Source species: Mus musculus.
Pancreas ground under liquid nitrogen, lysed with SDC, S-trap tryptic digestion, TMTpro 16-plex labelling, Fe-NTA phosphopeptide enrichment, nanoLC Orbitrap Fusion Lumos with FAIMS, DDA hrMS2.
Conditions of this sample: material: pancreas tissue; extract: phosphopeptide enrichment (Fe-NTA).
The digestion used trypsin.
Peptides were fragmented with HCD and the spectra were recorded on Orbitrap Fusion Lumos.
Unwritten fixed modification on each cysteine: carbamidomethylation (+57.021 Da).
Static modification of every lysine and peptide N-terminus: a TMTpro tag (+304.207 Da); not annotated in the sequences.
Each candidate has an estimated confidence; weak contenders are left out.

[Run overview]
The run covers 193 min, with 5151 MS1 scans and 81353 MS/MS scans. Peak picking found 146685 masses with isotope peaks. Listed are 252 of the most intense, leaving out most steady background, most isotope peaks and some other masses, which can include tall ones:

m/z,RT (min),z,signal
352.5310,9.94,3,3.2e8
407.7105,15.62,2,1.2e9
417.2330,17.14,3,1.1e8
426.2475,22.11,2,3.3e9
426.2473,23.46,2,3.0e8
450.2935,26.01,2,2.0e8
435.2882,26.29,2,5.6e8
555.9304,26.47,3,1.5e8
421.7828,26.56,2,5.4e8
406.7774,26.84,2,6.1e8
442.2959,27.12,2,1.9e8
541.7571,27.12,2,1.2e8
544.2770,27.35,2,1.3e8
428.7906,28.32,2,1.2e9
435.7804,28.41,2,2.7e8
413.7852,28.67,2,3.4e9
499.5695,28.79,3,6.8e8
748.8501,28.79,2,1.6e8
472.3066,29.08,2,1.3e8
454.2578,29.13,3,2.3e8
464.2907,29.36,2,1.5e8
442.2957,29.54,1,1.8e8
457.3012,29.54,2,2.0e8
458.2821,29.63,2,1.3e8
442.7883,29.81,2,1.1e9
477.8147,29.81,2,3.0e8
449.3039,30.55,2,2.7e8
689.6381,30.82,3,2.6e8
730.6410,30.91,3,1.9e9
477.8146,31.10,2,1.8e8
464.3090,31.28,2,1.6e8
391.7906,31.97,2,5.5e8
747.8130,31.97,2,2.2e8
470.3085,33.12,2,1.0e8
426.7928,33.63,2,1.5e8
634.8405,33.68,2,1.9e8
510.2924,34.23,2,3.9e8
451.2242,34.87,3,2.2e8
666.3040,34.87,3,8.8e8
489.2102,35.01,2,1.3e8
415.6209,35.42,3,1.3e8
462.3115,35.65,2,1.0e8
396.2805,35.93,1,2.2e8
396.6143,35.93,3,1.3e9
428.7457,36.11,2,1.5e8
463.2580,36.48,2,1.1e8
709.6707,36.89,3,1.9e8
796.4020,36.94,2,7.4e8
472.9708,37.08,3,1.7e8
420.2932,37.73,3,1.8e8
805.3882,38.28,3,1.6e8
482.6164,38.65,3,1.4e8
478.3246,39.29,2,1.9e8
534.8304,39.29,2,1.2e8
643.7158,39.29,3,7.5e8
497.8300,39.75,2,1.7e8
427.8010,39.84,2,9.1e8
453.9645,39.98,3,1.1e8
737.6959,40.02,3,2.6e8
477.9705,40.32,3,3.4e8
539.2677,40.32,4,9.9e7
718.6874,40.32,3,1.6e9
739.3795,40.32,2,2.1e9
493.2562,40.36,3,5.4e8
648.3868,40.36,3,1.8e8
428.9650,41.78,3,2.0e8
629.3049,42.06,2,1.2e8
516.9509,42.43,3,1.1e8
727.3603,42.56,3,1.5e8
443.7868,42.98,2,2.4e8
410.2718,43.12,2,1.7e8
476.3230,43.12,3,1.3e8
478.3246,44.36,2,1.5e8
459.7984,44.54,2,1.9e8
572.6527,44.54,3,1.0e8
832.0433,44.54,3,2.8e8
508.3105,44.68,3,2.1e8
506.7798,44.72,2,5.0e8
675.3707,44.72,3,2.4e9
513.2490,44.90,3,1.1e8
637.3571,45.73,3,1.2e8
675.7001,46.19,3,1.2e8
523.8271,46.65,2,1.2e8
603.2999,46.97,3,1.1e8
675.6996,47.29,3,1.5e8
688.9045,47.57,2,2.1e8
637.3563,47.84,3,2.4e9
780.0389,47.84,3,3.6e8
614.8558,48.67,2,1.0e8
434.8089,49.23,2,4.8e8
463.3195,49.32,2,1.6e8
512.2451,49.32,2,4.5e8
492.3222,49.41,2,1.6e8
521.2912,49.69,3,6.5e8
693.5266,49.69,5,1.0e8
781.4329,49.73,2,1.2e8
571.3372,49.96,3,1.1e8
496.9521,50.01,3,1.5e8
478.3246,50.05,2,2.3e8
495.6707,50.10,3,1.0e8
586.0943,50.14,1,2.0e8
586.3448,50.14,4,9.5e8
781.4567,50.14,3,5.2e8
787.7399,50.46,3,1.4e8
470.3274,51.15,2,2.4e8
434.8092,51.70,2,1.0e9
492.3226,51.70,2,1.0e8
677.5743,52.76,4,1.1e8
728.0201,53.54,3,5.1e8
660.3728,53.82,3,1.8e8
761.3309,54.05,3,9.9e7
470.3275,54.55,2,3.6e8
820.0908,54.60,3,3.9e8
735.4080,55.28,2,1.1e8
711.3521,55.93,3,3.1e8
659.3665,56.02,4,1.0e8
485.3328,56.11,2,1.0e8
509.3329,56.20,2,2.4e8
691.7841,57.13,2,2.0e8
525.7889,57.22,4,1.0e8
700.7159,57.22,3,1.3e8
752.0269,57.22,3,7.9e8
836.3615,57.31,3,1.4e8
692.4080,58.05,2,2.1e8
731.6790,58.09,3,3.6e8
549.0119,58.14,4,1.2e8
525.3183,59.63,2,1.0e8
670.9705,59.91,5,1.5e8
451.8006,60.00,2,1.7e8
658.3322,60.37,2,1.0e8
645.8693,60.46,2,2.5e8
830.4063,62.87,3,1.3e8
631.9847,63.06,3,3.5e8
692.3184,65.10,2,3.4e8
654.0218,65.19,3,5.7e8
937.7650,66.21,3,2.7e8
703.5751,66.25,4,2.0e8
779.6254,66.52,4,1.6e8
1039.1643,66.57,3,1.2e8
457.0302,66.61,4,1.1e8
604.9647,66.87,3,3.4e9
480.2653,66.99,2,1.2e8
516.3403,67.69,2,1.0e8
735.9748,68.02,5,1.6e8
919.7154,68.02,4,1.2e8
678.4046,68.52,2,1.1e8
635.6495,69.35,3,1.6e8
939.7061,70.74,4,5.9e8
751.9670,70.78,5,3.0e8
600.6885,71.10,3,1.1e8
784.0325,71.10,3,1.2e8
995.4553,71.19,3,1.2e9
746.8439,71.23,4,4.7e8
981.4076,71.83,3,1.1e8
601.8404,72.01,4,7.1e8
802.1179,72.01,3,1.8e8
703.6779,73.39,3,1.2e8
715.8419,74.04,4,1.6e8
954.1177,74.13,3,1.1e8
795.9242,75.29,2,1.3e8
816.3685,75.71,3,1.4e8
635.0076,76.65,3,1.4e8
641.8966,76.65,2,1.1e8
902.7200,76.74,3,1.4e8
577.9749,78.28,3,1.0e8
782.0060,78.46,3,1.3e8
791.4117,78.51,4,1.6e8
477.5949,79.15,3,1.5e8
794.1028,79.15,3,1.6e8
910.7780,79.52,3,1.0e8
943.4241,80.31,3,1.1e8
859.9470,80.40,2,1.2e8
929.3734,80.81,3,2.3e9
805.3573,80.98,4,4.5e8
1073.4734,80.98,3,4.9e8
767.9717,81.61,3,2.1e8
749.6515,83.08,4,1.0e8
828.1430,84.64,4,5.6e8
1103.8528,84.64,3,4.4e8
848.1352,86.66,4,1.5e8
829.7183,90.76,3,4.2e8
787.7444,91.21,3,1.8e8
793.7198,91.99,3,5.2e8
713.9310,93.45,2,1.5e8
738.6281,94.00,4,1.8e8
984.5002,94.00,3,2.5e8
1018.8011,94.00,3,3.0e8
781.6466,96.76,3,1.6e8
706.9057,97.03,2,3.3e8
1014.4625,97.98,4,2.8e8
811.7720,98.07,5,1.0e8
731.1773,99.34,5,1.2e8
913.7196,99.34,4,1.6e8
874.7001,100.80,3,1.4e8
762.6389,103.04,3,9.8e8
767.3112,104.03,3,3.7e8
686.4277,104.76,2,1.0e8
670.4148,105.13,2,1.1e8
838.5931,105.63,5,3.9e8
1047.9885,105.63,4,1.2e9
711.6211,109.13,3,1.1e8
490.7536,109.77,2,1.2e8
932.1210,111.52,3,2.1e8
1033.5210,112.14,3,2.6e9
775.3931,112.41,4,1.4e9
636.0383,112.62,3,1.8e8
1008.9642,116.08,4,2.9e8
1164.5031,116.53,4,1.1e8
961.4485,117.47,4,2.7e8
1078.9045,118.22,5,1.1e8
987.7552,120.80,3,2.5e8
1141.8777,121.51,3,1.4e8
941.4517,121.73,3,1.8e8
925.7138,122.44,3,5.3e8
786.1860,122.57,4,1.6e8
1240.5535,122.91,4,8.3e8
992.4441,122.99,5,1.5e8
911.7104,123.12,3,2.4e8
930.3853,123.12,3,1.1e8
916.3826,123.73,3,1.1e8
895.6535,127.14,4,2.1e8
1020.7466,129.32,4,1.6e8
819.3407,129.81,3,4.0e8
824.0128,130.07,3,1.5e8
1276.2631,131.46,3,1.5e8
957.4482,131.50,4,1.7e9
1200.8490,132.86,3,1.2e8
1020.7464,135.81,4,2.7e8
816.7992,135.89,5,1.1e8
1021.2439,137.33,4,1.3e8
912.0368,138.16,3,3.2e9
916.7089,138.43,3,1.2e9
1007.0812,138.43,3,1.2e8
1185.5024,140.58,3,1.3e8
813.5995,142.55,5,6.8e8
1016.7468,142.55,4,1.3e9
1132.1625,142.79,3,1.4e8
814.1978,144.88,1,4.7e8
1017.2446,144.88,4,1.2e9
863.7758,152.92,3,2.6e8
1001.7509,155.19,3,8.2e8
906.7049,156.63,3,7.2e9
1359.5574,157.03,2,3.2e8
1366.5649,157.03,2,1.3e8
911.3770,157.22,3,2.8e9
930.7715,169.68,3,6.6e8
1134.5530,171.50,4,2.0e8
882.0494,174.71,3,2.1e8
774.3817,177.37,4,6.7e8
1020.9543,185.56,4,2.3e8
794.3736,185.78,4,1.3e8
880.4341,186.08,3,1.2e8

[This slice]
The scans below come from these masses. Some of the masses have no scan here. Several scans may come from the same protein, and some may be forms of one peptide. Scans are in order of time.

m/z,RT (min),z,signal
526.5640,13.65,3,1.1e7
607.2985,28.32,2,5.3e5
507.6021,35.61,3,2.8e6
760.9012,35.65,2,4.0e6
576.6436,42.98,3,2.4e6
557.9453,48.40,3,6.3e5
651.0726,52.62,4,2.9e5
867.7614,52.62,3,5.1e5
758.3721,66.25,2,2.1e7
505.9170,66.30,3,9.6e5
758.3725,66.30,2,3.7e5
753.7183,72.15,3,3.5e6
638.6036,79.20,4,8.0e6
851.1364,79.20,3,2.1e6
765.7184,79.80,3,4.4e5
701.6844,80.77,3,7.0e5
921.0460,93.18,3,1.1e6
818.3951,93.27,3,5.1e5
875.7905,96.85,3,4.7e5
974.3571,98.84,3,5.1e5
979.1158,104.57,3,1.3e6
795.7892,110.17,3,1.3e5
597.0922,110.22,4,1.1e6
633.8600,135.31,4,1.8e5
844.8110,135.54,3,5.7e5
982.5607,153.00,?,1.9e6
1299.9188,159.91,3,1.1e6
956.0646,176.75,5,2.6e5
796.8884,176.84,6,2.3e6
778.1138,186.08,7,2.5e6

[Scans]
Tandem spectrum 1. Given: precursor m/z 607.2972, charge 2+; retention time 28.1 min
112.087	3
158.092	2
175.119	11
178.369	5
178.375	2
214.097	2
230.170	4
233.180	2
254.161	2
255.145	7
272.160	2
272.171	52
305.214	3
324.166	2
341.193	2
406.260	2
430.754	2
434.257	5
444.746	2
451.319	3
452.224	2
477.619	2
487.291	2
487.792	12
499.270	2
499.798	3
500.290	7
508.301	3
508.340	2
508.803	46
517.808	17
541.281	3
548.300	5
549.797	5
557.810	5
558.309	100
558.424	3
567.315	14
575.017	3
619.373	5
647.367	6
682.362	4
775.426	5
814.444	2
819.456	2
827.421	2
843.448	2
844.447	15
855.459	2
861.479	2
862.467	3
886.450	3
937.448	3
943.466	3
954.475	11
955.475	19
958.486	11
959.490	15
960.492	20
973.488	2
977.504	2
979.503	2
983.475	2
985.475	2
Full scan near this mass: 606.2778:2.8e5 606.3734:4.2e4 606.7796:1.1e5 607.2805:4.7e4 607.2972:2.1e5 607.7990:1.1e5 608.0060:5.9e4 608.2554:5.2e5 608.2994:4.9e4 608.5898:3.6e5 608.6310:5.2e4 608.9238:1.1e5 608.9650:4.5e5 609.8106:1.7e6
Identified fragments: 112.09: R-NH3 immonium | 158.09: y1-NH3 | 175.12: y1 | 254.16: y2-H2O | 255.15: y2-NH3 | 272.17: y2 | 305.21: cleaved tag | 341.19: y3-H3PO4 | 406.26: a1 | 434.26: b1 | 548.30: b2 | 558.31: precursor-H3PO4^2 | 619.37: a3 | 647.37: b3 | 682.36: y6-H3PO4 | 775.43: b4 | 844.45: b5-H3PO4
Plausible peptides:
* ENVQS[Phospho]PR [high]
Protein: Nestin (Nes, Q6P5H2)

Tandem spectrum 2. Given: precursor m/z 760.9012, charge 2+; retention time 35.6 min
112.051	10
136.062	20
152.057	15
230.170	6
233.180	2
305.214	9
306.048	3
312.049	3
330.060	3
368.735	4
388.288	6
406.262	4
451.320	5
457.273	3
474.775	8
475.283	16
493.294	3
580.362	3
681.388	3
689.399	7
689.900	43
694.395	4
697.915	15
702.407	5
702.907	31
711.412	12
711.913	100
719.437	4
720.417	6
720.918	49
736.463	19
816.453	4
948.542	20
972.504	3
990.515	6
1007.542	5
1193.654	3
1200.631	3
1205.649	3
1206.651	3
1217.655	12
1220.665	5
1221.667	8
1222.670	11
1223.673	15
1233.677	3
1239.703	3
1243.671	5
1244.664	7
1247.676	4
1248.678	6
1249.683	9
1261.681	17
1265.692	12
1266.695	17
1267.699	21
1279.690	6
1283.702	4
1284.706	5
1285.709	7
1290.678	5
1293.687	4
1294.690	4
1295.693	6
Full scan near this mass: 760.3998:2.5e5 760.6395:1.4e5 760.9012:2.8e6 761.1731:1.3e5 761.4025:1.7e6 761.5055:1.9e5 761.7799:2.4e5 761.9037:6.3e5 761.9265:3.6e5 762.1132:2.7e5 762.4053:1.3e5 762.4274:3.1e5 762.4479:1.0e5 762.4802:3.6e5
Identified fragments: 305.21: cleaved tag | 406.26: b1 | 451.32: y1 | 474.78: y5^2 | 475.28: b2-H3PO4 | 580.36: y2 | 711.91: precursor-H3PO4^2 | 719.44: y3-NH3 | 736.46: y3 | 948.54: y5 | 972.50: b6-H3PO4
Plausible peptides:
* TS[Phospho]PDREK [fairly high]
Protein: Arginine/serine-rich coiled-coil protein 2 (Rsrc2, S4R2L4)

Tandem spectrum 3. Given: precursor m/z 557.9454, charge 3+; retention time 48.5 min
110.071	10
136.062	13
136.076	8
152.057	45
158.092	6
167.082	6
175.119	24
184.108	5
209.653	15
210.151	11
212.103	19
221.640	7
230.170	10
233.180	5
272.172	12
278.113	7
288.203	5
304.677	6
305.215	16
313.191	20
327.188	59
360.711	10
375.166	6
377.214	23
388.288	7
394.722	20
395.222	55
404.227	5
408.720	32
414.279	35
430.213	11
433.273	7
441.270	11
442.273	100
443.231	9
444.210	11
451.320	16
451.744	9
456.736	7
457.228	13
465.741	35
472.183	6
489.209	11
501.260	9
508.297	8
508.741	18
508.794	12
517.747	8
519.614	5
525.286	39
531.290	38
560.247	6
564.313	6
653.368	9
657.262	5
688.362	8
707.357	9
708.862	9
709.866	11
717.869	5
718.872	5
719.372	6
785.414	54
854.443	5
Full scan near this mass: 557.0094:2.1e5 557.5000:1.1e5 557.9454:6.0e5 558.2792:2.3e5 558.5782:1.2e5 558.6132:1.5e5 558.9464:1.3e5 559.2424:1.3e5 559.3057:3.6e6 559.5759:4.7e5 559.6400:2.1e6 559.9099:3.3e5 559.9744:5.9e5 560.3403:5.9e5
Identified fragments: 158.09: y1-NH3 | 175.12: y1 | 305.22: cleaved tag | 360.71: b4^2 | 377.21: y3 | 395.22: b5-H3PO4^2 | 433.27: b2 | 444.21: b5^2 | 525.29: precursor-H3PO4^3 | 564.31: b3 | 688.36: y6 | 785.41: y7 | 854.44: y8-H3PO4
Plausible peptides:
* GAMRS[Phospho]PPVDTTR [high]
Protein: F-actin-uncapping protein LRRC16A (Carmil1, Q6EDY6)

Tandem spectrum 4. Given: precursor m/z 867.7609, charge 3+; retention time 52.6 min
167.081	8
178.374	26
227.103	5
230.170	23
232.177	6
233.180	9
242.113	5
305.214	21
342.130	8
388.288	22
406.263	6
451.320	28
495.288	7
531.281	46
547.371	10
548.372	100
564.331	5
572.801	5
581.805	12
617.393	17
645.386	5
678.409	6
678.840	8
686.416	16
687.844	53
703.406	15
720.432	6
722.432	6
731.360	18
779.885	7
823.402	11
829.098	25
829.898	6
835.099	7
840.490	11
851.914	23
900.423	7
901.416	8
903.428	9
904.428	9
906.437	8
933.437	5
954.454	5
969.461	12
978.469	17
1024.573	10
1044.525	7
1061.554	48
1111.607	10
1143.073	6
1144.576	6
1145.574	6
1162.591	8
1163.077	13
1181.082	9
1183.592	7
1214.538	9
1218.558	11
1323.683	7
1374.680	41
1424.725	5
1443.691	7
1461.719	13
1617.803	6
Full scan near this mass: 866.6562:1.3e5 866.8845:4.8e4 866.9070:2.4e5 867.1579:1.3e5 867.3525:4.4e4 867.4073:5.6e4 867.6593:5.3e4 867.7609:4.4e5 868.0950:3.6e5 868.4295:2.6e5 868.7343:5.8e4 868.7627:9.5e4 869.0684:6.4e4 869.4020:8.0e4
Identified fragments: 227.10: internal-PE | 242.11: internal-PSG | 305.21: cleaved tag | 342.13: internal-PED | 406.26: b1 | 451.32: y1 | 531.28: b7^2 | 548.37: y2 | 564.33: b3 | 572.80: b8-H2O^2 | 581.81: b8^2 | 617.39: y3-H3PO4 | 678.84: b10-H2O^2 | 687.84: b10^2 | 703.41: b4-NH3 | 720.43: b4 | 731.36: b11^2 | 779.89: b12^2 | 823.40: b13^2 | 835.10: precursor-H3PO4^3 | 851.91: b14^2 | 978.47: b17-H3PO4^2 | 1044.53: b7-NH3 | 1061.55: b7 | 1145.57: b8-NH3 | 1162.59: b8 | 1374.68: b10 | 1443.69: b11-H2O | 1461.72: b11
Plausible peptides:
* TASRPEDTPDSPSGPSS[Phospho]PK [fairly high]
Protein: F-actin-uncapping protein LRRC16A (Carmil1, Q6EDY6)

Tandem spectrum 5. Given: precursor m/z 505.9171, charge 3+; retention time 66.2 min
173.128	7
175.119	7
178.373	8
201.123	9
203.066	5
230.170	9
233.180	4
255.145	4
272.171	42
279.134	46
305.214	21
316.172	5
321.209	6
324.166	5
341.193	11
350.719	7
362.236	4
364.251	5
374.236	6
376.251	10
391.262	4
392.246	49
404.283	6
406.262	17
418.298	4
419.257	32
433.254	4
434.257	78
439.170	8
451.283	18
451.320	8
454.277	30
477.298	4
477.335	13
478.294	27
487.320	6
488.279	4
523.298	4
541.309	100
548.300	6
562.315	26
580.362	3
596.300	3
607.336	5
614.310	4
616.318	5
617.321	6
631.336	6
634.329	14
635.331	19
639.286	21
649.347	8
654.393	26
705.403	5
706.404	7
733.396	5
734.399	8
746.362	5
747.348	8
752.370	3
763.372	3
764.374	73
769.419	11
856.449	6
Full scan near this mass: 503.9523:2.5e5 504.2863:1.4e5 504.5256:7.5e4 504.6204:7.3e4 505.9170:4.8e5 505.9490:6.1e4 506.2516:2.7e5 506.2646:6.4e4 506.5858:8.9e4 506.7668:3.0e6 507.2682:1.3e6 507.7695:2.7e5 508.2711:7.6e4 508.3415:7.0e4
Identified fragments: 173.13: internal-IS-CO | 175.12: y1 | 201.12: internal-IS | 203.07: internal-SD | 255.15: y2-NH3 | 272.17: y2 | 305.21: cleaved tag | 341.19: y3-H3PO4 | 406.26: a1 | 434.26: b1 | 439.17: y3 | 454.28: y4-H3PO4 | 541.31: y5-H3PO4 | 562.32: b2 | 631.34: b3-H2O | 639.29: y5 | 649.35: b3 | 654.39: y6-H3PO4 | 746.36: b4-H2O | 747.35: b4-NH3 | 752.37: y6 | 764.37: b4 | 769.42: y7-H3PO4 | 856.45: y8-H3PO4
Plausible peptides:
* EQSDISIS[Phospho]PR [high]
Protein: Arginine/serine-rich coiled-coil protein 2 (Rsrc2, S4R2L4)

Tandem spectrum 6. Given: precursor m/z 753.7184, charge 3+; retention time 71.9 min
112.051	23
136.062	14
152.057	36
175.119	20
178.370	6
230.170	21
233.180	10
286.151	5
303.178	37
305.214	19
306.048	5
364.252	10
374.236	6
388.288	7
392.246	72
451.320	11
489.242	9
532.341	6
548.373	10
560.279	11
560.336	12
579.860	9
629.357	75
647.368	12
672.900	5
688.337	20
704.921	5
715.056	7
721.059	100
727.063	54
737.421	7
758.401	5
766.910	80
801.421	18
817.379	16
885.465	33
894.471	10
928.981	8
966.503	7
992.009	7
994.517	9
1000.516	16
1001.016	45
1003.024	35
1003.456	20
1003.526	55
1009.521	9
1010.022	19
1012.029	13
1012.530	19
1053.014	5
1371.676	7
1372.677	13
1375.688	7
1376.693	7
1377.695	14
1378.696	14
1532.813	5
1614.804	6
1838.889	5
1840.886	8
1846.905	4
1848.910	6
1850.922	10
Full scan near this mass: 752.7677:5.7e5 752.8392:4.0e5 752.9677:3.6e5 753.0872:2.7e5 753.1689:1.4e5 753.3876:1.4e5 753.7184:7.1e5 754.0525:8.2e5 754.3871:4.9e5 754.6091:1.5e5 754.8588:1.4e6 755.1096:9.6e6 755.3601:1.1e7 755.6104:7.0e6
Identified fragments: 175.12: y1 | 286.15: y2-NH3 | 303.18: y2 | 305.21: cleaved tag | 364.25: a1 | 392.25: b1 | 489.24: y4 | 532.34: a3 | 560.28: y5 | 560.34: b3 | 579.86: b6-H3PO4^2 | 629.36: b4-H3PO4 | 672.90: b7-H3PO4^2 | 688.34: y6 | 721.06: precursor-H3PO4^3 | 737.42: b8-H3PO4^2 | 758.40: y10-NH3^2 | 766.91: y10^2 | 801.42: y11-H3PO4^2 | 817.38: y7 | 885.47: y13-H3PO4^2 | 1003.46: y8 | 1532.81: y10
Plausible peptides:
* SPAS[Phospho]PKWEQAGEQR [high]
Protein: Nestin (Nes, Q6P5H2)

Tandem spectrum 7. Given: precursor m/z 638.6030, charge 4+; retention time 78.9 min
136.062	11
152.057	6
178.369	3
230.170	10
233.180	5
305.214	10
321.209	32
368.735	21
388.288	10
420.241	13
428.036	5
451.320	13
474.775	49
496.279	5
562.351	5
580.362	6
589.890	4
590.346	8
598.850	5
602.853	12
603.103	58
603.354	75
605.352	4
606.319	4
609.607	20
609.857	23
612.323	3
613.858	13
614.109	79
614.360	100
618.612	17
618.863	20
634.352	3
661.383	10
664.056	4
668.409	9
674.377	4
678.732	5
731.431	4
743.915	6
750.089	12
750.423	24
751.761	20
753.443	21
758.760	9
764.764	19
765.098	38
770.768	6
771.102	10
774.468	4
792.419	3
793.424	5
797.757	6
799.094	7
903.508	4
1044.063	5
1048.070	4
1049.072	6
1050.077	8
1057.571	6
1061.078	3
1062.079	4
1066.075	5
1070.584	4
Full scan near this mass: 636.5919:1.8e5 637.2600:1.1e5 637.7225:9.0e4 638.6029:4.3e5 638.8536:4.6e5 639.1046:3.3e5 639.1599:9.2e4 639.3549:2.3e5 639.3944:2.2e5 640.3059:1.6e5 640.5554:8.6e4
Relative to scan 2, this peptide measures about 1030.60 Da heavier. The peaks in common include scan 2's y1, y2 and y5^2.
Identified fragments: 305.21: cleaved tag | 368.74: y3^2 | 420.24: b1 | 451.32: y1 | 474.78: y5^2 | 562.35: a3 | 580.36: y2 | 590.35: b3 | 614.11: precursor-H3PO4^4 | 614.36: precursor-H3PO4^4 13C | 634.35: precursor-NH3^4 | 661.38: b4 | 668.41: b7^2 | 753.44: b9-H3PO4^2 | 774.47: b5 | 793.42: b9-H2O^2 | 903.51: b6 | 1057.57: y13-H2O^2
Plausible peptides:
* DGLALEKTS[Phospho]PDREK [fairly high]
* DGLALEKT[Phospho]SPDREK [very low]
Protein: Arginine/serine-rich coiled-coil protein 2 (Rsrc2, S4R2L4)

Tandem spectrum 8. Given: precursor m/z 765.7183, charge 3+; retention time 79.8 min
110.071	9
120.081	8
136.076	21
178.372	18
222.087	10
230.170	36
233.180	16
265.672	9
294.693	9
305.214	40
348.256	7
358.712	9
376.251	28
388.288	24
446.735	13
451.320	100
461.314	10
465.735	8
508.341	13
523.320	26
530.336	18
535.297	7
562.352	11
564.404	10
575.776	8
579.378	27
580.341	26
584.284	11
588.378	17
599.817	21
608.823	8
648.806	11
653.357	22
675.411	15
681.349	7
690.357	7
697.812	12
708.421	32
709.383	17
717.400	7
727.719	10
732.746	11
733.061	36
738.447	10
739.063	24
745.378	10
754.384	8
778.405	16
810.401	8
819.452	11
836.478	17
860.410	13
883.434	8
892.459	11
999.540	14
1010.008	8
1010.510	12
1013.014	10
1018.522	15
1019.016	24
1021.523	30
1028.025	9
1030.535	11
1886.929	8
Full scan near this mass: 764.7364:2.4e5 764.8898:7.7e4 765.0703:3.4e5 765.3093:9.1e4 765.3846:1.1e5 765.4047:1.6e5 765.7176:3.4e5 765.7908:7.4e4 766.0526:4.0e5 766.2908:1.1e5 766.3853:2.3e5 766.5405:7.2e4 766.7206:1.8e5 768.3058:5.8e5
Identified fragments: 136.08: Y immonium | 265.67: b2-H3PO4^2 | 305.21: cleaved tag | 358.71: b3-H3PO4^2 | 451.32: y1 | 461.31: b1 | 530.34: b2-H3PO4 | 535.30: b7-H3PO4^2 | 562.35: y2-NH3 | 575.78: b7-NH3^2 | 579.38: y2 | 584.28: b7^2 | 599.82: b8-H3PO4^2 | 648.81: b8^2 | 681.35: b9-H3PO4^2 | 708.42: y3 | 733.06: precursor-H3PO4^3 | 745.38: b10-H3PO4^2 | 819.45: y4-NH3 | 836.48: y4 | 999.54: y5
Plausible peptides:
* RS[Phospho]WGPAQEYQEQK [high]
Protein: F-actin-uncapping protein LRRC16A (Carmil1, Q6EDY6)

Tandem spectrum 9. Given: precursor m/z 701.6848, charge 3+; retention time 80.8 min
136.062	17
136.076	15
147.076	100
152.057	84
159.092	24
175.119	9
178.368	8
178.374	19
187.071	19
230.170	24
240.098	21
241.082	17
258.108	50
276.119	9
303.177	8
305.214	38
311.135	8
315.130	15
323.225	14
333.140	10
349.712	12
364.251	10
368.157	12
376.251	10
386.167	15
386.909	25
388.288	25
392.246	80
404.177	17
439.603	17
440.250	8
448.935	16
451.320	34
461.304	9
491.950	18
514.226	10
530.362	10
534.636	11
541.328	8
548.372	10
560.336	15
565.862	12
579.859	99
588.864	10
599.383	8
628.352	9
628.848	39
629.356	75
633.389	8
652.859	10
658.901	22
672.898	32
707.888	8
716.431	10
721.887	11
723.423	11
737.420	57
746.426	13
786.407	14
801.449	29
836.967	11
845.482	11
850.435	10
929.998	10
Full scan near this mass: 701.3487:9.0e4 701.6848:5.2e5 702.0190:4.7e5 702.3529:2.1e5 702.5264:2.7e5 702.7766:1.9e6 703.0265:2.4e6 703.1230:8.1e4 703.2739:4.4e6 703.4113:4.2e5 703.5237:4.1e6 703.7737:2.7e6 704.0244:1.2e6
Against scan 6, this peptide measures about 156.10 Da lighter. Recurring here: scan 6's b1 and b3. Shifted by that mass: that scan's y2 to 147.08 (y1 here), y4 to 333.14 (y3 here), y5 to 404.18 (y4 here).
Identified fragments: 147.08: y1 | 159.09: W immonium | 187.07: internal-GE | 258.11: y2-H2O | 276.12: y2 | 305.21: cleaved tag | 315.13: y3-H2O | 333.14: y3 | 364.25: a1 | 386.17: y4-H2O | 392.25: b1 | 404.18: y4 | 461.30: a2 | 514.23: y5-H2O | 530.36: internal-PK | 560.34: b3 | 579.86: b6-H3PO4^2 | 628.85: b6^2 | 629.36: b4-H3PO4 | 672.90: b7-H3PO4^2 | 721.89: b7^2 | 737.42: b8-H3PO4^2 | 786.41: b8^2 | 801.45: b9-H3PO4^2 | 836.97: b10-H3PO4^2 | 845.48: internal-PKWE | 850.44: b9^2 | 930.00: b12-H3PO4^2
Plausible peptides:
* SPAS[Phospho]PKWEQAGEQ [high]
Protein: Nestin (Nes, Q6P5H2)

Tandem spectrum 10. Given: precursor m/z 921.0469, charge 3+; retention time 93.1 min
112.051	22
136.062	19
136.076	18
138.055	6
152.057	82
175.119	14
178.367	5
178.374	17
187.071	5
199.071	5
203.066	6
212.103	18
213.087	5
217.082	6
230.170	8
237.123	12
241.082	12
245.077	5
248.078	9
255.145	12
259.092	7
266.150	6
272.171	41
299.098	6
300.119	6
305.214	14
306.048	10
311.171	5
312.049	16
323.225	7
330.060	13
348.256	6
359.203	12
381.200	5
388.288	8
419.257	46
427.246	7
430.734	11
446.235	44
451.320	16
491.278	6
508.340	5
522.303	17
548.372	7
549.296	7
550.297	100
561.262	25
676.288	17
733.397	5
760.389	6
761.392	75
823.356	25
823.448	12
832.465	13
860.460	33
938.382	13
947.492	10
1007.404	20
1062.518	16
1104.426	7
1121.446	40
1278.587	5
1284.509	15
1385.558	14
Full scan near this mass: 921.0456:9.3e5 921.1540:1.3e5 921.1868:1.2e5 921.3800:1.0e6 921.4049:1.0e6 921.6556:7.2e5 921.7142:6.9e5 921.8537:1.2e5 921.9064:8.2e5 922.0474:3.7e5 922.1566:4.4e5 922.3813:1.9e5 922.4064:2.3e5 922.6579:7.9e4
Identified fragments: 136.08: Y immonium | 175.12: y1 | 199.07: internal-SE-H2O | 203.07: internal-SD | 212.10: internal-PN | 217.08: internal-SE | 255.15: y2-NH3 | 272.17: y2 | 305.21: cleaved tag | 311.17: internal-PNV | 359.20: y3 | 419.26: b1 | 446.24: y4 | 522.30: a2 | 550.30: b2 | 561.26: y5 | 676.29: y6 | 733.40: a4 | 761.39: b4 | 823.36: y7 | 832.47: a5 | 860.46: b5 | 938.38: y8 | 947.49: b6 | 1007.40: y9-H3PO4 | 1062.52: b7 | 1121.45: y10-H3PO4 | 1278.59: b9 | 1284.51: y11-H3PO4 | 1385.56: y12-H3PO4
Plausible peptides:
* NMPNVSDSETYNS[Phospho]DFDDSSPR [high]
Protein: Deoxynucleotidyltransferase terminal-interacting protein 2 (Dnttip2, Q8R2M2)

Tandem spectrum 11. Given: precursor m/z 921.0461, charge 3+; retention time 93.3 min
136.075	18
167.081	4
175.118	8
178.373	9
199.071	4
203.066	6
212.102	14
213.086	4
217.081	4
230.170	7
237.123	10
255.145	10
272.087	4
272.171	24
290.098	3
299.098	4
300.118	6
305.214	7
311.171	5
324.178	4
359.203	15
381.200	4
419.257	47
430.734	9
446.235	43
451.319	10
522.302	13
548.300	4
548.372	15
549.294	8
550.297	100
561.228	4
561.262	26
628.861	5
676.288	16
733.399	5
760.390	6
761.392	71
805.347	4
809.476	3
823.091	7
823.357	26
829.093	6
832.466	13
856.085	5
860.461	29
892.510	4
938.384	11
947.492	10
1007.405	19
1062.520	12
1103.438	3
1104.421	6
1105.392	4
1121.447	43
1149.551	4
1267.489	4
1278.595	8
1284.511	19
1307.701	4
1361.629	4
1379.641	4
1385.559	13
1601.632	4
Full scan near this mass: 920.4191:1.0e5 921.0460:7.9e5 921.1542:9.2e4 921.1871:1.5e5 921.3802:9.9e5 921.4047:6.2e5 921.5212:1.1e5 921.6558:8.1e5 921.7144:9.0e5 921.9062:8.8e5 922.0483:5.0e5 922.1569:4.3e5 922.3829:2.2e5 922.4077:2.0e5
Same precursor as scan 10 and at about the same time. The peaks in common include scan 10's y1, y2, y3, y4, y5, y6, y7 and y8.
Identified fragments: 136.08: Y immonium | 175.12: y1 | 199.07: internal-SE-H2O | 203.07: internal-SD | 212.10: internal-PN | 217.08: internal-SE | 255.15: y2-NH3 | 272.09: internal-SDS-H2O | 272.17: y2 | 290.10: internal-SDS | 305.21: cleaved tag | 311.17: internal-PNV | 359.20: y3 | 419.26: b1 | 446.24: y4 | 522.30: a2 | 550.30: b2 | 561.23: y10-H3PO4^2 | 561.26: y5 | 676.29: y6 | 733.40: a4 | 761.39: b4 | 805.35: y7-H2O | 823.36: y7 | 832.47: a5 | 860.46: b5 | 938.38: y8 | 947.49: b6 | 1007.41: y9-H3PO4 | 1062.52: b7 | 1105.39: y9 | 1121.45: y10-H3PO4 | 1149.55: b8 | 1278.60: b9 | 1284.51: y11-H3PO4 | 1361.63: b10-H2O | 1379.64: b10 | 1385.56: y12-H3PO4 | 1601.63: y14-H3PO4
Plausible peptides:
* NMPNVSDSETYNS[Phospho]DFDDSSPR [high]
Protein: Deoxynucleotidyltransferase terminal-interacting protein 2 (Dnttip2, Q8R2M2)

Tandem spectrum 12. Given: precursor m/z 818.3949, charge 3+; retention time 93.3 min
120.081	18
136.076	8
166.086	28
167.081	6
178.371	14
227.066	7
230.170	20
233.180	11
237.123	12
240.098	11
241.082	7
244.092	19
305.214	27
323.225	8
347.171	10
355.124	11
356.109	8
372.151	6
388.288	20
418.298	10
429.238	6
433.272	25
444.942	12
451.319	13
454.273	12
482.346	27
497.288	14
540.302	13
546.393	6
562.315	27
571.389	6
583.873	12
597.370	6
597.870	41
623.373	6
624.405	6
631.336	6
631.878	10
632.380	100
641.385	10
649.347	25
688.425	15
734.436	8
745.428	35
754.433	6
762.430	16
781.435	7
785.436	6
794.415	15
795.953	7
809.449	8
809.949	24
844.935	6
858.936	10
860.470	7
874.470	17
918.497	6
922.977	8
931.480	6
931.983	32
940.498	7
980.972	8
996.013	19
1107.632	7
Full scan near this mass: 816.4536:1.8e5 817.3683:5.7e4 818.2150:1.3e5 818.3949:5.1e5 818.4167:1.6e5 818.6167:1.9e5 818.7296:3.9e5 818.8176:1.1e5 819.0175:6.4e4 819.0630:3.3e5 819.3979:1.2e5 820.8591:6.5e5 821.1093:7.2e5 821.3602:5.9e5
Identified fragments: 120.08: F immonium | 166.09: y1 | 237.12: y2 | 244.09: internal-DQ | 305.21: cleaved tag | 347.17: y3-H2O | 372.15: internal-DQQ | 433.27: b1 | 546.39: internal-LK | 562.32: b2 | 597.87: b5^2 | 631.34: b3-H2O | 632.38: b6-H3PO4^2 | 649.35: b3 | 734.44: a4 | 745.43: b8-H3PO4^2 | 762.43: b4 | 794.42: b8^2 | 809.95: b9-H3PO4^2 | 858.94: b9^2 | 874.47: b10-H3PO4^2 | 931.98: b11-H3PO4^2 | 980.97: b11^2 | 996.01: b12-H3PO4^2
Plausible peptides:
* QESLKS[Phospho]PEEEDQQAF [high]
Protein: Nestin (Nes, Q6P5H2)

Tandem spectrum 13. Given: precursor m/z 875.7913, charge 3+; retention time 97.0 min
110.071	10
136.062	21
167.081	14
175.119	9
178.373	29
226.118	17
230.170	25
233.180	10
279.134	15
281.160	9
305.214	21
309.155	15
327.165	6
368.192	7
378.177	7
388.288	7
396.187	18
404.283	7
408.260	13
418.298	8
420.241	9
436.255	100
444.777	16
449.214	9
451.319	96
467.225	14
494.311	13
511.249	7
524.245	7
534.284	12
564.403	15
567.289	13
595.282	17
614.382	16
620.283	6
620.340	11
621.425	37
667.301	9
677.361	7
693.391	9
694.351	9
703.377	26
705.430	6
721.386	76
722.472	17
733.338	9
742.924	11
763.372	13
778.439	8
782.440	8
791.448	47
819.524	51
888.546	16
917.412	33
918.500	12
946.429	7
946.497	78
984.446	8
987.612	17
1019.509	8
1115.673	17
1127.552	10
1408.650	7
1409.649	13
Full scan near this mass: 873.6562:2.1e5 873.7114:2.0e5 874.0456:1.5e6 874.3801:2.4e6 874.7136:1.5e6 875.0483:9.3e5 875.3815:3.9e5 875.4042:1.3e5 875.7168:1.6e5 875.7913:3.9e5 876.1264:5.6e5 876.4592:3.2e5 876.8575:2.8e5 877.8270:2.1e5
Identified fragments: 226.12: internal-PQ | 305.21: cleaved tag | 309.16: internal-PPN | 327.17: internal-TPQ | 396.19: internal-PPNS | 408.26: a1 | 436.26: b1 | 444.78: y6-H3PO4^2 | 451.32: y1 | 467.23: internal-PPNSA | 494.31: y7-H3PO4^2 | 511.25: internal-PSTPQ | 524.25: internal-PPNSAG | 564.40: y2 | 620.34: b3 | 621.43: y3 | 677.36: y11-H2O^2 | 693.39: a4 | 703.38: b4-H2O | 721.39: b4 | 722.47: y4 | 742.92: y13-H3PO4^2 | 791.45: y14-H3PO4^2 | 819.52: y5 | 888.55: y6-H3PO4 | 918.50: a6 | 946.50: b6 | 987.61: y7-H3PO4 | 1115.67: y9-H3PO4
Plausible peptides:
* MPSTPQPPNSAGAVS[Phospho]PTGIK [high]
Protein: Transcription factor SOX-6 (Sox6, P40645)

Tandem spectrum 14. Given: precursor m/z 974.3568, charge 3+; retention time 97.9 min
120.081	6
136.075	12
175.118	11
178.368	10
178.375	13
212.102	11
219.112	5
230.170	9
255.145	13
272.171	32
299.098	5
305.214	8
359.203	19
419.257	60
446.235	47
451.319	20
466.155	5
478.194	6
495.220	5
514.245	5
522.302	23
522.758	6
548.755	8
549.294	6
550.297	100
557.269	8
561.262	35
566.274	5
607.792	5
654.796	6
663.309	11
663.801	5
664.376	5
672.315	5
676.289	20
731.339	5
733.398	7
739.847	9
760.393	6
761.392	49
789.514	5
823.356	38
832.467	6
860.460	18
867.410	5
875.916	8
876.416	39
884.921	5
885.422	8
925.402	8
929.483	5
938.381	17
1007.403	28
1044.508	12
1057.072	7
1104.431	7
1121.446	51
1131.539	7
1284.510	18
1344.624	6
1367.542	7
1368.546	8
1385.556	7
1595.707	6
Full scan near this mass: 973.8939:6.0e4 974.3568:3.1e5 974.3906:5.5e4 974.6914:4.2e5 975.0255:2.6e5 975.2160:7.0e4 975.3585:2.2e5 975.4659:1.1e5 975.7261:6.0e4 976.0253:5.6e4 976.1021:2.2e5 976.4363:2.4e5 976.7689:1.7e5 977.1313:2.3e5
Relative to scan 10, the neutral mass is about 159.93 Da heavier. The peaks in common include scan 10's y1, y2, y3, y4, y5, y6, y7 and y8.
Identified fragments: 120.08: F immonium | 136.08: Y immonium | 175.12: y1 | 212.10: internal-PN | 255.15: y2-NH3 | 272.17: y2 | 305.21: cleaved tag | 359.20: y3 | 419.26: b1 | 446.24: y4 | 522.30: a2 | 550.30: b2 | 561.26: y5 | 676.29: y6 | 733.40: a4 | 761.39: b4 | 823.36: y7 | 832.47: a5 | 860.46: b5 | 929.48: b6-H3PO4 | 938.38: y8 | 1007.40: y9-H3PO4 | 1044.51: b7-H3PO4 | 1121.45: y10-H3PO4 | 1131.54: b8-H3PO4 | 1284.51: y11-H3PO4
Plausible peptides:
* NMPNVS[Phospho]DSET[Phospho]YNS[Phospho]DFDDSSPR [low]
* NMPNVS[Phospho]DS[Phospho]ETYNS[Phospho]DFDDSSPR [very low]
Protein: Deoxynucleotidyltransferase terminal-interacting protein 2 (Dnttip2, Q8R2M2)

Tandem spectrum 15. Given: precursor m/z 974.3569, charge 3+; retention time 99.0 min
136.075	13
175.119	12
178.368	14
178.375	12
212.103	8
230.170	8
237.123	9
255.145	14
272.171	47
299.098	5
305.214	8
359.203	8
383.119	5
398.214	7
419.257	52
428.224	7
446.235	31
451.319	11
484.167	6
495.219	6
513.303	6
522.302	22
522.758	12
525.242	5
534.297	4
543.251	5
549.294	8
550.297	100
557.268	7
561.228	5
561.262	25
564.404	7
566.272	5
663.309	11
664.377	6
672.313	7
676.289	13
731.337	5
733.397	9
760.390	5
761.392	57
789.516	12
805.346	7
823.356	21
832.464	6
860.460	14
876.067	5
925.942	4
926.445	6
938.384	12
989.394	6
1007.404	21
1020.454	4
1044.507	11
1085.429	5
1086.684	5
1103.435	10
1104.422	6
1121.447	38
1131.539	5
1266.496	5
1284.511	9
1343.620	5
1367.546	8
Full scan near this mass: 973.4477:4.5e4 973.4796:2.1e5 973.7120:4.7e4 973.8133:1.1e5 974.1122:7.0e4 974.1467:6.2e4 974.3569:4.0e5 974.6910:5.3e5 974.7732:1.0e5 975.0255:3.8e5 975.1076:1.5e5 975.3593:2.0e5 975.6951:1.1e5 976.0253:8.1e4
Compared with scan 10, the neutral mass is about 159.93 Da heavier. Shared peaks include that scan's y1, y2, y3, y4, y5, y6, y7 and y8.
Identified fragments: 136.08: Y immonium | 175.12: y1 | 212.10: internal-PN | 255.15: y2-NH3 | 272.17: y2 | 305.21: cleaved tag | 359.20: y3 | 419.26: b1 | 428.22: y4-H2O | 446.24: y4 | 522.30: a2 | 543.25: y5-H2O | 550.30: b2 | 561.23: y10-H3PO4^2 | 561.26: y5 | 676.29: y6 | 733.40: a4 | 761.39: b4 | 805.35: y7-H2O | 823.36: y7 | 832.46: a5 | 860.46: b5 | 938.38: y8 | 1007.40: y9-H3PO4 | 1044.51: b7-H3PO4 | 1121.45: y10-H3PO4 | 1131.54: b8-H3PO4 | 1284.51: y11-H3PO4
Plausible peptides:
* NMPNVS[Phospho]DSET[Phospho]YNS[Phospho]DFDDSSPR [fairly high]
* NMPNVSDS[Phospho]ET[Phospho]YNS[Phospho]DFDDSSPR [very low]
Protein: Deoxynucleotidyltransferase terminal-interacting protein 2 (Dnttip2, Q8R2M2)

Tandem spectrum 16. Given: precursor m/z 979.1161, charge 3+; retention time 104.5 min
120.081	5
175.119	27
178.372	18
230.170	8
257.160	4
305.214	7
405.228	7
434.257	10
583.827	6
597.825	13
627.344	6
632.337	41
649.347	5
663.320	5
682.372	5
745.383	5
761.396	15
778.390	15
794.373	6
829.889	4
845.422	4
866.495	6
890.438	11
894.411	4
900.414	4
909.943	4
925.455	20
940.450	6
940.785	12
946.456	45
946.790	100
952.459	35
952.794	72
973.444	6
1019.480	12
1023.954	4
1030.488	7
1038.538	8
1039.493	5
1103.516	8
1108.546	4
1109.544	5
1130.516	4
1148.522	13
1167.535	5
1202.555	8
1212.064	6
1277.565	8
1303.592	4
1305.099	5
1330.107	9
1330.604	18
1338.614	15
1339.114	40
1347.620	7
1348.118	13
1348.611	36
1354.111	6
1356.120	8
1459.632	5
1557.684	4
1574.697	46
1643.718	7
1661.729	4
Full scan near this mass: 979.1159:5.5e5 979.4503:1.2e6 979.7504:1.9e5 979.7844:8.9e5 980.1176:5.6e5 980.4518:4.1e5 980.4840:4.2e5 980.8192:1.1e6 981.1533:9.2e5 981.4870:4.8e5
Identified fragments: 120.08: F immonium | 175.12: y1 | 257.16: y2-NH3 | 305.21: cleaved tag | 405.23: y3 | 434.26: b1 | 597.83: b7^2 | 632.34: b8-H3PO4^2 | 649.35: b3 | 745.38: b10-H3PO4^2 | 761.40: y6 | 778.39: b4 | 794.37: b10^2 | 829.89: b11^2 | 845.42: b12-H3PO4^2 | 890.44: y7 | 894.41: b12^2 | 900.41: y15-H3PO4^2 | 909.94: b13-H3PO4^2 | 925.46: b5 | 946.46: precursor-H3PO4^3 | 946.79: precursor-H3PO4^3 13C | 973.44: precursor-NH3^3 | 1019.48: y8 | 1030.49: y17-H3PO4^2 | 1038.54: b6 | 1103.52: b16-H3PO4^2 | 1130.52: y9-H2O | 1148.52: y9 | 1167.54: b17-H3PO4^2 | 1202.56: y20-H3PO4^2 | 1277.57: y10 | 1330.60: y11-H2O | 1348.61: y11 | 1459.63: y12-H2O | 1557.68: y13-NH3 | 1574.70: y13 | 1643.72: y14-H3PO4
Plausible peptides:
* ESQEFLRS[Phospho]PEAEEEEEQVMVR [high]
Protein: Nestin (Nes, Q6P5H2)

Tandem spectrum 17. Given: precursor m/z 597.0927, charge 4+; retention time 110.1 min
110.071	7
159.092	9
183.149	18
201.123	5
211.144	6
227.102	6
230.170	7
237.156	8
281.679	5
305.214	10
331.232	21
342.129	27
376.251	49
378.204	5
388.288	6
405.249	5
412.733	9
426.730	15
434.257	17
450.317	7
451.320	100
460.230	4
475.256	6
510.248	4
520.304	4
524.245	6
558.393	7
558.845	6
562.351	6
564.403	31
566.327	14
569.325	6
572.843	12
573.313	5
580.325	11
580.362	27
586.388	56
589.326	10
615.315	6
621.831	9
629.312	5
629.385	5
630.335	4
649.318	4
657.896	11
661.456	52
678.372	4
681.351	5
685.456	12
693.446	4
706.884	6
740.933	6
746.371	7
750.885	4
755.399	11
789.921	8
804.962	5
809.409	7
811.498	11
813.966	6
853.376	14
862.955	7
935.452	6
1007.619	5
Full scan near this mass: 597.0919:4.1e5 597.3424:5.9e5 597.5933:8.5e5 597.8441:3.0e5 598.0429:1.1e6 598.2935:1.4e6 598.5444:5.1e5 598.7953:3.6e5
Identified fragments: 110.07: H immonium | 183.15: internal-PL-CO | 211.14: internal-PL | 305.21: cleaved tag | 331.23: y3^2 | 376.25: b1 | 451.32: y1 | 558.39: a3 | 564.40: y2 | 572.84: b9-H3PO4^2 | 586.39: b3 | 621.83: b9^2 | 629.39: b10-H3PO4^2 | 657.90: b11-H3PO4^2 | 661.46: y3 | 678.37: b10^2 | 685.46: b4 | 706.88: b11^2 | 789.92: b13-H2O^2 | 811.50: b6-H3PO4 | 813.97: b14-H3PO4^2 | 862.96: b14^2 | 1007.62: b8-H3PO4
Plausible peptides:
* APLVGS[Phospho]PVHLGPSQPLK [high]
Protein: Nestin (Nes, Q6P5H2)

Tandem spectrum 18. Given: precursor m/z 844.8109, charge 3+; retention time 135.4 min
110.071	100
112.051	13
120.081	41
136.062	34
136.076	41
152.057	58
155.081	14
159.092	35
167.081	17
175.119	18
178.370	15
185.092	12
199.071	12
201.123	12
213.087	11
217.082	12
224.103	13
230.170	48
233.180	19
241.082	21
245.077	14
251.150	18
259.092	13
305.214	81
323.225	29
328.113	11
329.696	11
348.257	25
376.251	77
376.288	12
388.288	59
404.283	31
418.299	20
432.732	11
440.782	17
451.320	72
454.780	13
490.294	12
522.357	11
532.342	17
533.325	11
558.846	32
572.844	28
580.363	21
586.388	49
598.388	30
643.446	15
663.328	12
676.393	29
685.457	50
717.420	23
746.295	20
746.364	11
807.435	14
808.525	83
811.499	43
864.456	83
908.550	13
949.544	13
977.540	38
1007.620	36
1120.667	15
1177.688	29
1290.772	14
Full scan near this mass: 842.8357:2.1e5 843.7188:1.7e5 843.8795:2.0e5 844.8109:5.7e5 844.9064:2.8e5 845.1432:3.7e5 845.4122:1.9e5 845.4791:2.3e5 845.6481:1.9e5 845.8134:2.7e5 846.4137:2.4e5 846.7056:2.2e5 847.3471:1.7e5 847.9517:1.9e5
Against scan 17, this peptide measures about 147.07 Da heavier. Shared peaks include scan 17's b1, b3 and b4. Shifted by that mass: that scan's y1 to 598.39 (y2 here), y3 to 808.53 (y4 here).
Identified fragments: 110.07: H immonium | 120.08: F immonium | 305.21: cleaved tag | 348.26: a1 | 376.25: b1 | 572.84: b9-H3PO4^2 | 586.39: b3 | 598.39: y2 | 643.45: internal-PLK | 685.46: b4 | 808.53: y4 | 811.50: b6-H3PO4 | 908.55: b7-H3PO4 | 1007.62: b8-H3PO4 | 1120.67: y7 | 1177.69: y8 | 1290.77: y9
Plausible peptides:
* APLVGS[Phospho]PVHLGPSQPLKF [high]
Protein: Nestin (Nes, Q6P5H2)

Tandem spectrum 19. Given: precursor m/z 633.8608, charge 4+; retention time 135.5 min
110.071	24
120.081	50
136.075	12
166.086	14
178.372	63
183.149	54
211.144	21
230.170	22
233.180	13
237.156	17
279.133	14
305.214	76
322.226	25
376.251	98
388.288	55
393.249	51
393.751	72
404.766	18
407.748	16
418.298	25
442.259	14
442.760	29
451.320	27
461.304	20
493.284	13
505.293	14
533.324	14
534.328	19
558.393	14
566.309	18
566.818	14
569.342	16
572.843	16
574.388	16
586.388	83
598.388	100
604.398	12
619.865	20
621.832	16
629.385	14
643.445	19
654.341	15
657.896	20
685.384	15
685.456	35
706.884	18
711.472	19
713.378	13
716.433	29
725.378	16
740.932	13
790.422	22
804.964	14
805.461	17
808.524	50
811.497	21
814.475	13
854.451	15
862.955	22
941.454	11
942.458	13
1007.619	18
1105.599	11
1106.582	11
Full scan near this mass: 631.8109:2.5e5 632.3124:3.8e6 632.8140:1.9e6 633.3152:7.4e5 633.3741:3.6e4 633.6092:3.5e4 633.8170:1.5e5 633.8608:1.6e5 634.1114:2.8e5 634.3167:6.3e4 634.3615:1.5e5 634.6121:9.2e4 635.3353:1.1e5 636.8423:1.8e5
The same neutral mass as scan 18, in a different charge state and at about the same time. Shared peaks include scan 18's b1, b3, b4, y2 and y4.
Identified fragments: 110.07: H immonium | 120.08: F immonium | 166.09: y1 | 183.15: internal-PL-CO | 211.14: internal-PL | 305.21: cleaved tag | 376.25: b1 | 404.77: y4^2 | 558.39: a3 | 572.84: b9-H3PO4^2 | 586.39: b3 | 598.39: y2 | 621.83: b9^2 | 629.39: b10-H3PO4^2 | 643.45: internal-PLK | 657.90: b11-H3PO4^2 | 685.46: b4 | 706.88: b11^2 | 711.47: y3 | 808.52: y4 | 811.50: b6-H3PO4 | 862.96: b14^2 | 1007.62: b8-H3PO4 | 1105.60: b8
Plausible peptides:
* APLVGS[Phospho]PVHLGPSQPLKF [high]
Protein: Nestin (Nes, Q6P5H2)

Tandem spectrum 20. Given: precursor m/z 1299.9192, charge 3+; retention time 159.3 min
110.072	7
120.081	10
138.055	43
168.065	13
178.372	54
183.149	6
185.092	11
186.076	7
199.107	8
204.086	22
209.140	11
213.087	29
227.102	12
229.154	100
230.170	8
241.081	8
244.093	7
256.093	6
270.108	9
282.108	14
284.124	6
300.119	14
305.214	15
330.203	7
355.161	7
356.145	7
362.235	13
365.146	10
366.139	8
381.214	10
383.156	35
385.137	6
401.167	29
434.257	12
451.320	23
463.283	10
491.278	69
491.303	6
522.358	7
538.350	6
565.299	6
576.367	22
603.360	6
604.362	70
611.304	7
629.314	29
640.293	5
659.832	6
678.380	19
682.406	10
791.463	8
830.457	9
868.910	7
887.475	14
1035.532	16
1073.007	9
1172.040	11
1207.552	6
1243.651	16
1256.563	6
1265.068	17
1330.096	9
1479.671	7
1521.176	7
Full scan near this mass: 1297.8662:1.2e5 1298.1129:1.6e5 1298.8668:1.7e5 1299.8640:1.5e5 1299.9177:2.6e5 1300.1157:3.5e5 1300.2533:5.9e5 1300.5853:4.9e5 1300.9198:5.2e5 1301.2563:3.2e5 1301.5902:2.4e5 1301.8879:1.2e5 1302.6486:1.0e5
Identified fragments: 185.09: internal-PD-CO | 199.11: internal-TP | 213.09: internal-PD | 227.10: internal-PE | 229.15: y2 | 244.09: internal-QD | 282.11: internal-PDS-H2O | 284.12: internal-PEG | 300.12: internal-PDS | 305.21: cleaved tag | 330.20: y3 | 362.24: b1 | 401.17: internal-PDST | 463.28: a2 | 491.28: b2 | 576.37: a3 | 604.36: b3 | 611.30: y6-H2O | 629.31: y6 | 640.29: internal-PEGLQD | 830.46: b5 | 887.48: b6 | 1073.01: b16^2 | 1172.04: b18-H3PO4^2 | 1207.55: b19-H3PO4^2 | 1243.65: b9 | 1265.07: b20-H3PO4^2
Plausible peptides:
* GEIPEGLQDWEEGREDS[Phospho]EADELGETLPDSTPL [fairly high]
Protein: Nestin (Nes, Q6P5H2)

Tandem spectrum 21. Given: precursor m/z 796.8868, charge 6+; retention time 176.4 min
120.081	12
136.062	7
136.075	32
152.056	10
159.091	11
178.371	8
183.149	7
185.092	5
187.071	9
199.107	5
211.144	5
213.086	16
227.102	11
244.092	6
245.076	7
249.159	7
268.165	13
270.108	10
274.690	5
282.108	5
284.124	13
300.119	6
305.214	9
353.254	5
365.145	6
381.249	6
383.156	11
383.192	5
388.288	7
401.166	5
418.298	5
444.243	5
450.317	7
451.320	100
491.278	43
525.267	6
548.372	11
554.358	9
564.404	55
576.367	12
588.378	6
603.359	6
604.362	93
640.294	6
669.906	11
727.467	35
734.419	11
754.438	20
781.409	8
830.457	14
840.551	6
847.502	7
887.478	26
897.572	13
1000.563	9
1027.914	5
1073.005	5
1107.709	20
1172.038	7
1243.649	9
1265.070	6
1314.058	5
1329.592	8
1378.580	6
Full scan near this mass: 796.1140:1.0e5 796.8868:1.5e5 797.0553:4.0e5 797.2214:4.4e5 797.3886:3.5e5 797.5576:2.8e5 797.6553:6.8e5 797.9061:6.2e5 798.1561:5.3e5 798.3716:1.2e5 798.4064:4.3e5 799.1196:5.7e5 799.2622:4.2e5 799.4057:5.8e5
Relative to scan 20, this peptide measures about 878.54 Da heavier. Recurring here: scan 20's b2, b3, b5, b6, b9 and b16^2. Moved by the same mass: that scan's y2 to 1107.71 (y7 here).
Identified fragments: 136.08: Y immonium | 159.09: W immonium | 183.15: internal-IP-CO | 185.09: internal-PD-CO | 187.07: internal-EG | 199.11: internal-TP | 211.14: internal-IP | 213.09: internal-PD | 227.10: internal-PE | 244.09: internal-QD | 245.08: internal-ED | 268.17: internal-PLG | 282.11: internal-PDS-H2O | 284.12: internal-PEG | 300.12: internal-PDS | 305.21: cleaved tag | 381.25: internal-PLGL | 401.17: internal-PDST | 451.32: y1 | 491.28: b2 | 525.27: internal-PEGLQ | 554.36: y7^2 | 564.40: y2 | 576.37: a3 | 604.36: b3 | 640.29: internal-PEGLQD | 727.47: y3 | 754.44: y11^2 | 830.46: b5 | 840.55: y4 | 887.48: b6 | 897.57: y5 | 1000.56: b7 | 1073.01: b16^2 | 1107.71: y7 | 1172.04: b18-H3PO4^2 | 1243.65: b9 | 1265.07: b20-H3PO4^2 | 1314.06: b20^2 | 1329.59: b21-H3PO4^2 | 1378.58: b21^2
Plausible peptides:
* GEIPEGLQDWEEGREDS[Phospho]EADELGETLPDSTPLGLYLK [fairly high]
Protein: Nestin (Nes, Q6P5H2)

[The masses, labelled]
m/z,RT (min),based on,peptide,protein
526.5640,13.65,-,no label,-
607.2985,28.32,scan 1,ENVQS[Phospho]PR,Nes
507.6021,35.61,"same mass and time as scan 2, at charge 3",TS[Phospho]PDREK,Rsrc2
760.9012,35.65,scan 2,TS[Phospho]PDREK,Rsrc2
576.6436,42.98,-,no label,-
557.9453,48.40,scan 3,GAMRS[Phospho]PPVDTTR,Carmil1
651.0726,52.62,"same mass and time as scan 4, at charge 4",TASRPEDTPDSPSGPSS[Phospho]PK,Carmil1
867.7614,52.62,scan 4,TASRPEDTPDSPSGPSS[Phospho]PK,Carmil1
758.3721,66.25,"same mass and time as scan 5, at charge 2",EQSDISIS[Phospho]PR,Rsrc2
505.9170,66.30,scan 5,EQSDISIS[Phospho]PR,Rsrc2
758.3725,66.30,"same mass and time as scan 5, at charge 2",EQSDISIS[Phospho]PR,Rsrc2
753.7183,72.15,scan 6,SPAS[Phospho]PKWEQAGEQR,Nes
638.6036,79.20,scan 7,DGLALEKTS[Phospho]PDREK (site uncertain),Rsrc2
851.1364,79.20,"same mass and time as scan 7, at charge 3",DGLALEKTS[Phospho]PDREK (site uncertain),Rsrc2
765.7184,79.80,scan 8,RS[Phospho]WGPAQEYQEQK,Carmil1
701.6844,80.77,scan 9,SPAS[Phospho]PKWEQAGEQ,Nes
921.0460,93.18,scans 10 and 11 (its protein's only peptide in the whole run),NMPNVSDSETYNS[Phospho]DFDDSSPR,Dnttip2 (rests on one peptide)
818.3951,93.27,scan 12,QESLKS[Phospho]PEEEDQQAF,Nes
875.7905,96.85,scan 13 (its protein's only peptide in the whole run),MPSTPQPPNSAGAVS[Phospho]PTGIK,Sox6 (rests on one peptide)
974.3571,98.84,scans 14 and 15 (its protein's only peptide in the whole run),NMPNVS[Phospho]DSET[Phospho]YNS[Phospho]DFDDSSPR (site uncertain),Dnttip2 (rests on one peptide)
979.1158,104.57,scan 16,ESQEFLRS[Phospho]PEAEEEEEQVMVR,Nes
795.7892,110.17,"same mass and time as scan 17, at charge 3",APLVGS[Phospho]PVHLGPSQPLK,Nes
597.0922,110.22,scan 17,APLVGS[Phospho]PVHLGPSQPLK,Nes
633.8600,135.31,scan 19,APLVGS[Phospho]PVHLGPSQPLKF,Nes
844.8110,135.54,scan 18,APLVGS[Phospho]PVHLGPSQPLKF,Nes
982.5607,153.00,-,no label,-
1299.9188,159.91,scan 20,GEIPEGLQDWEEGREDS[Phospho]EADELGETLPDSTPL,Nes
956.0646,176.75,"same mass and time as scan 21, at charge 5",GEIPEGLQDWEEGREDS[Phospho]EADELGETLPDSTPLGLYLK,Nes
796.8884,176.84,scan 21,GEIPEGLQDWEEGREDS[Phospho]EADELGETLPDSTPLGLYLK,Nes
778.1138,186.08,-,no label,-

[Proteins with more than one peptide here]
- Scans 1, 6, 9, 12, 16, 17, 18, 19, 20 and 21: 9 peptides of Nestin (Nes, Q6P5H2). These scans cover residues 726-740, 890-896, 956-976, 1525-1575 and 1832-1849 of its 1864 residues.
- Scans 2, 5 and 7: 3 peptides of Arginine/serine-rich coiled-coil protein 2 (Rsrc2, S4R2L4). These scans cover residues 9-22 and 25-34 of its 434 residues.
- Scans 3, 4 and 8: 3 peptides of F-actin-uncapping protein LRRC16A (Carmil1, Q6EDY6). These scans cover residues 1099-1110, 1279-1297 and 1334-1346 of its 1374 residues.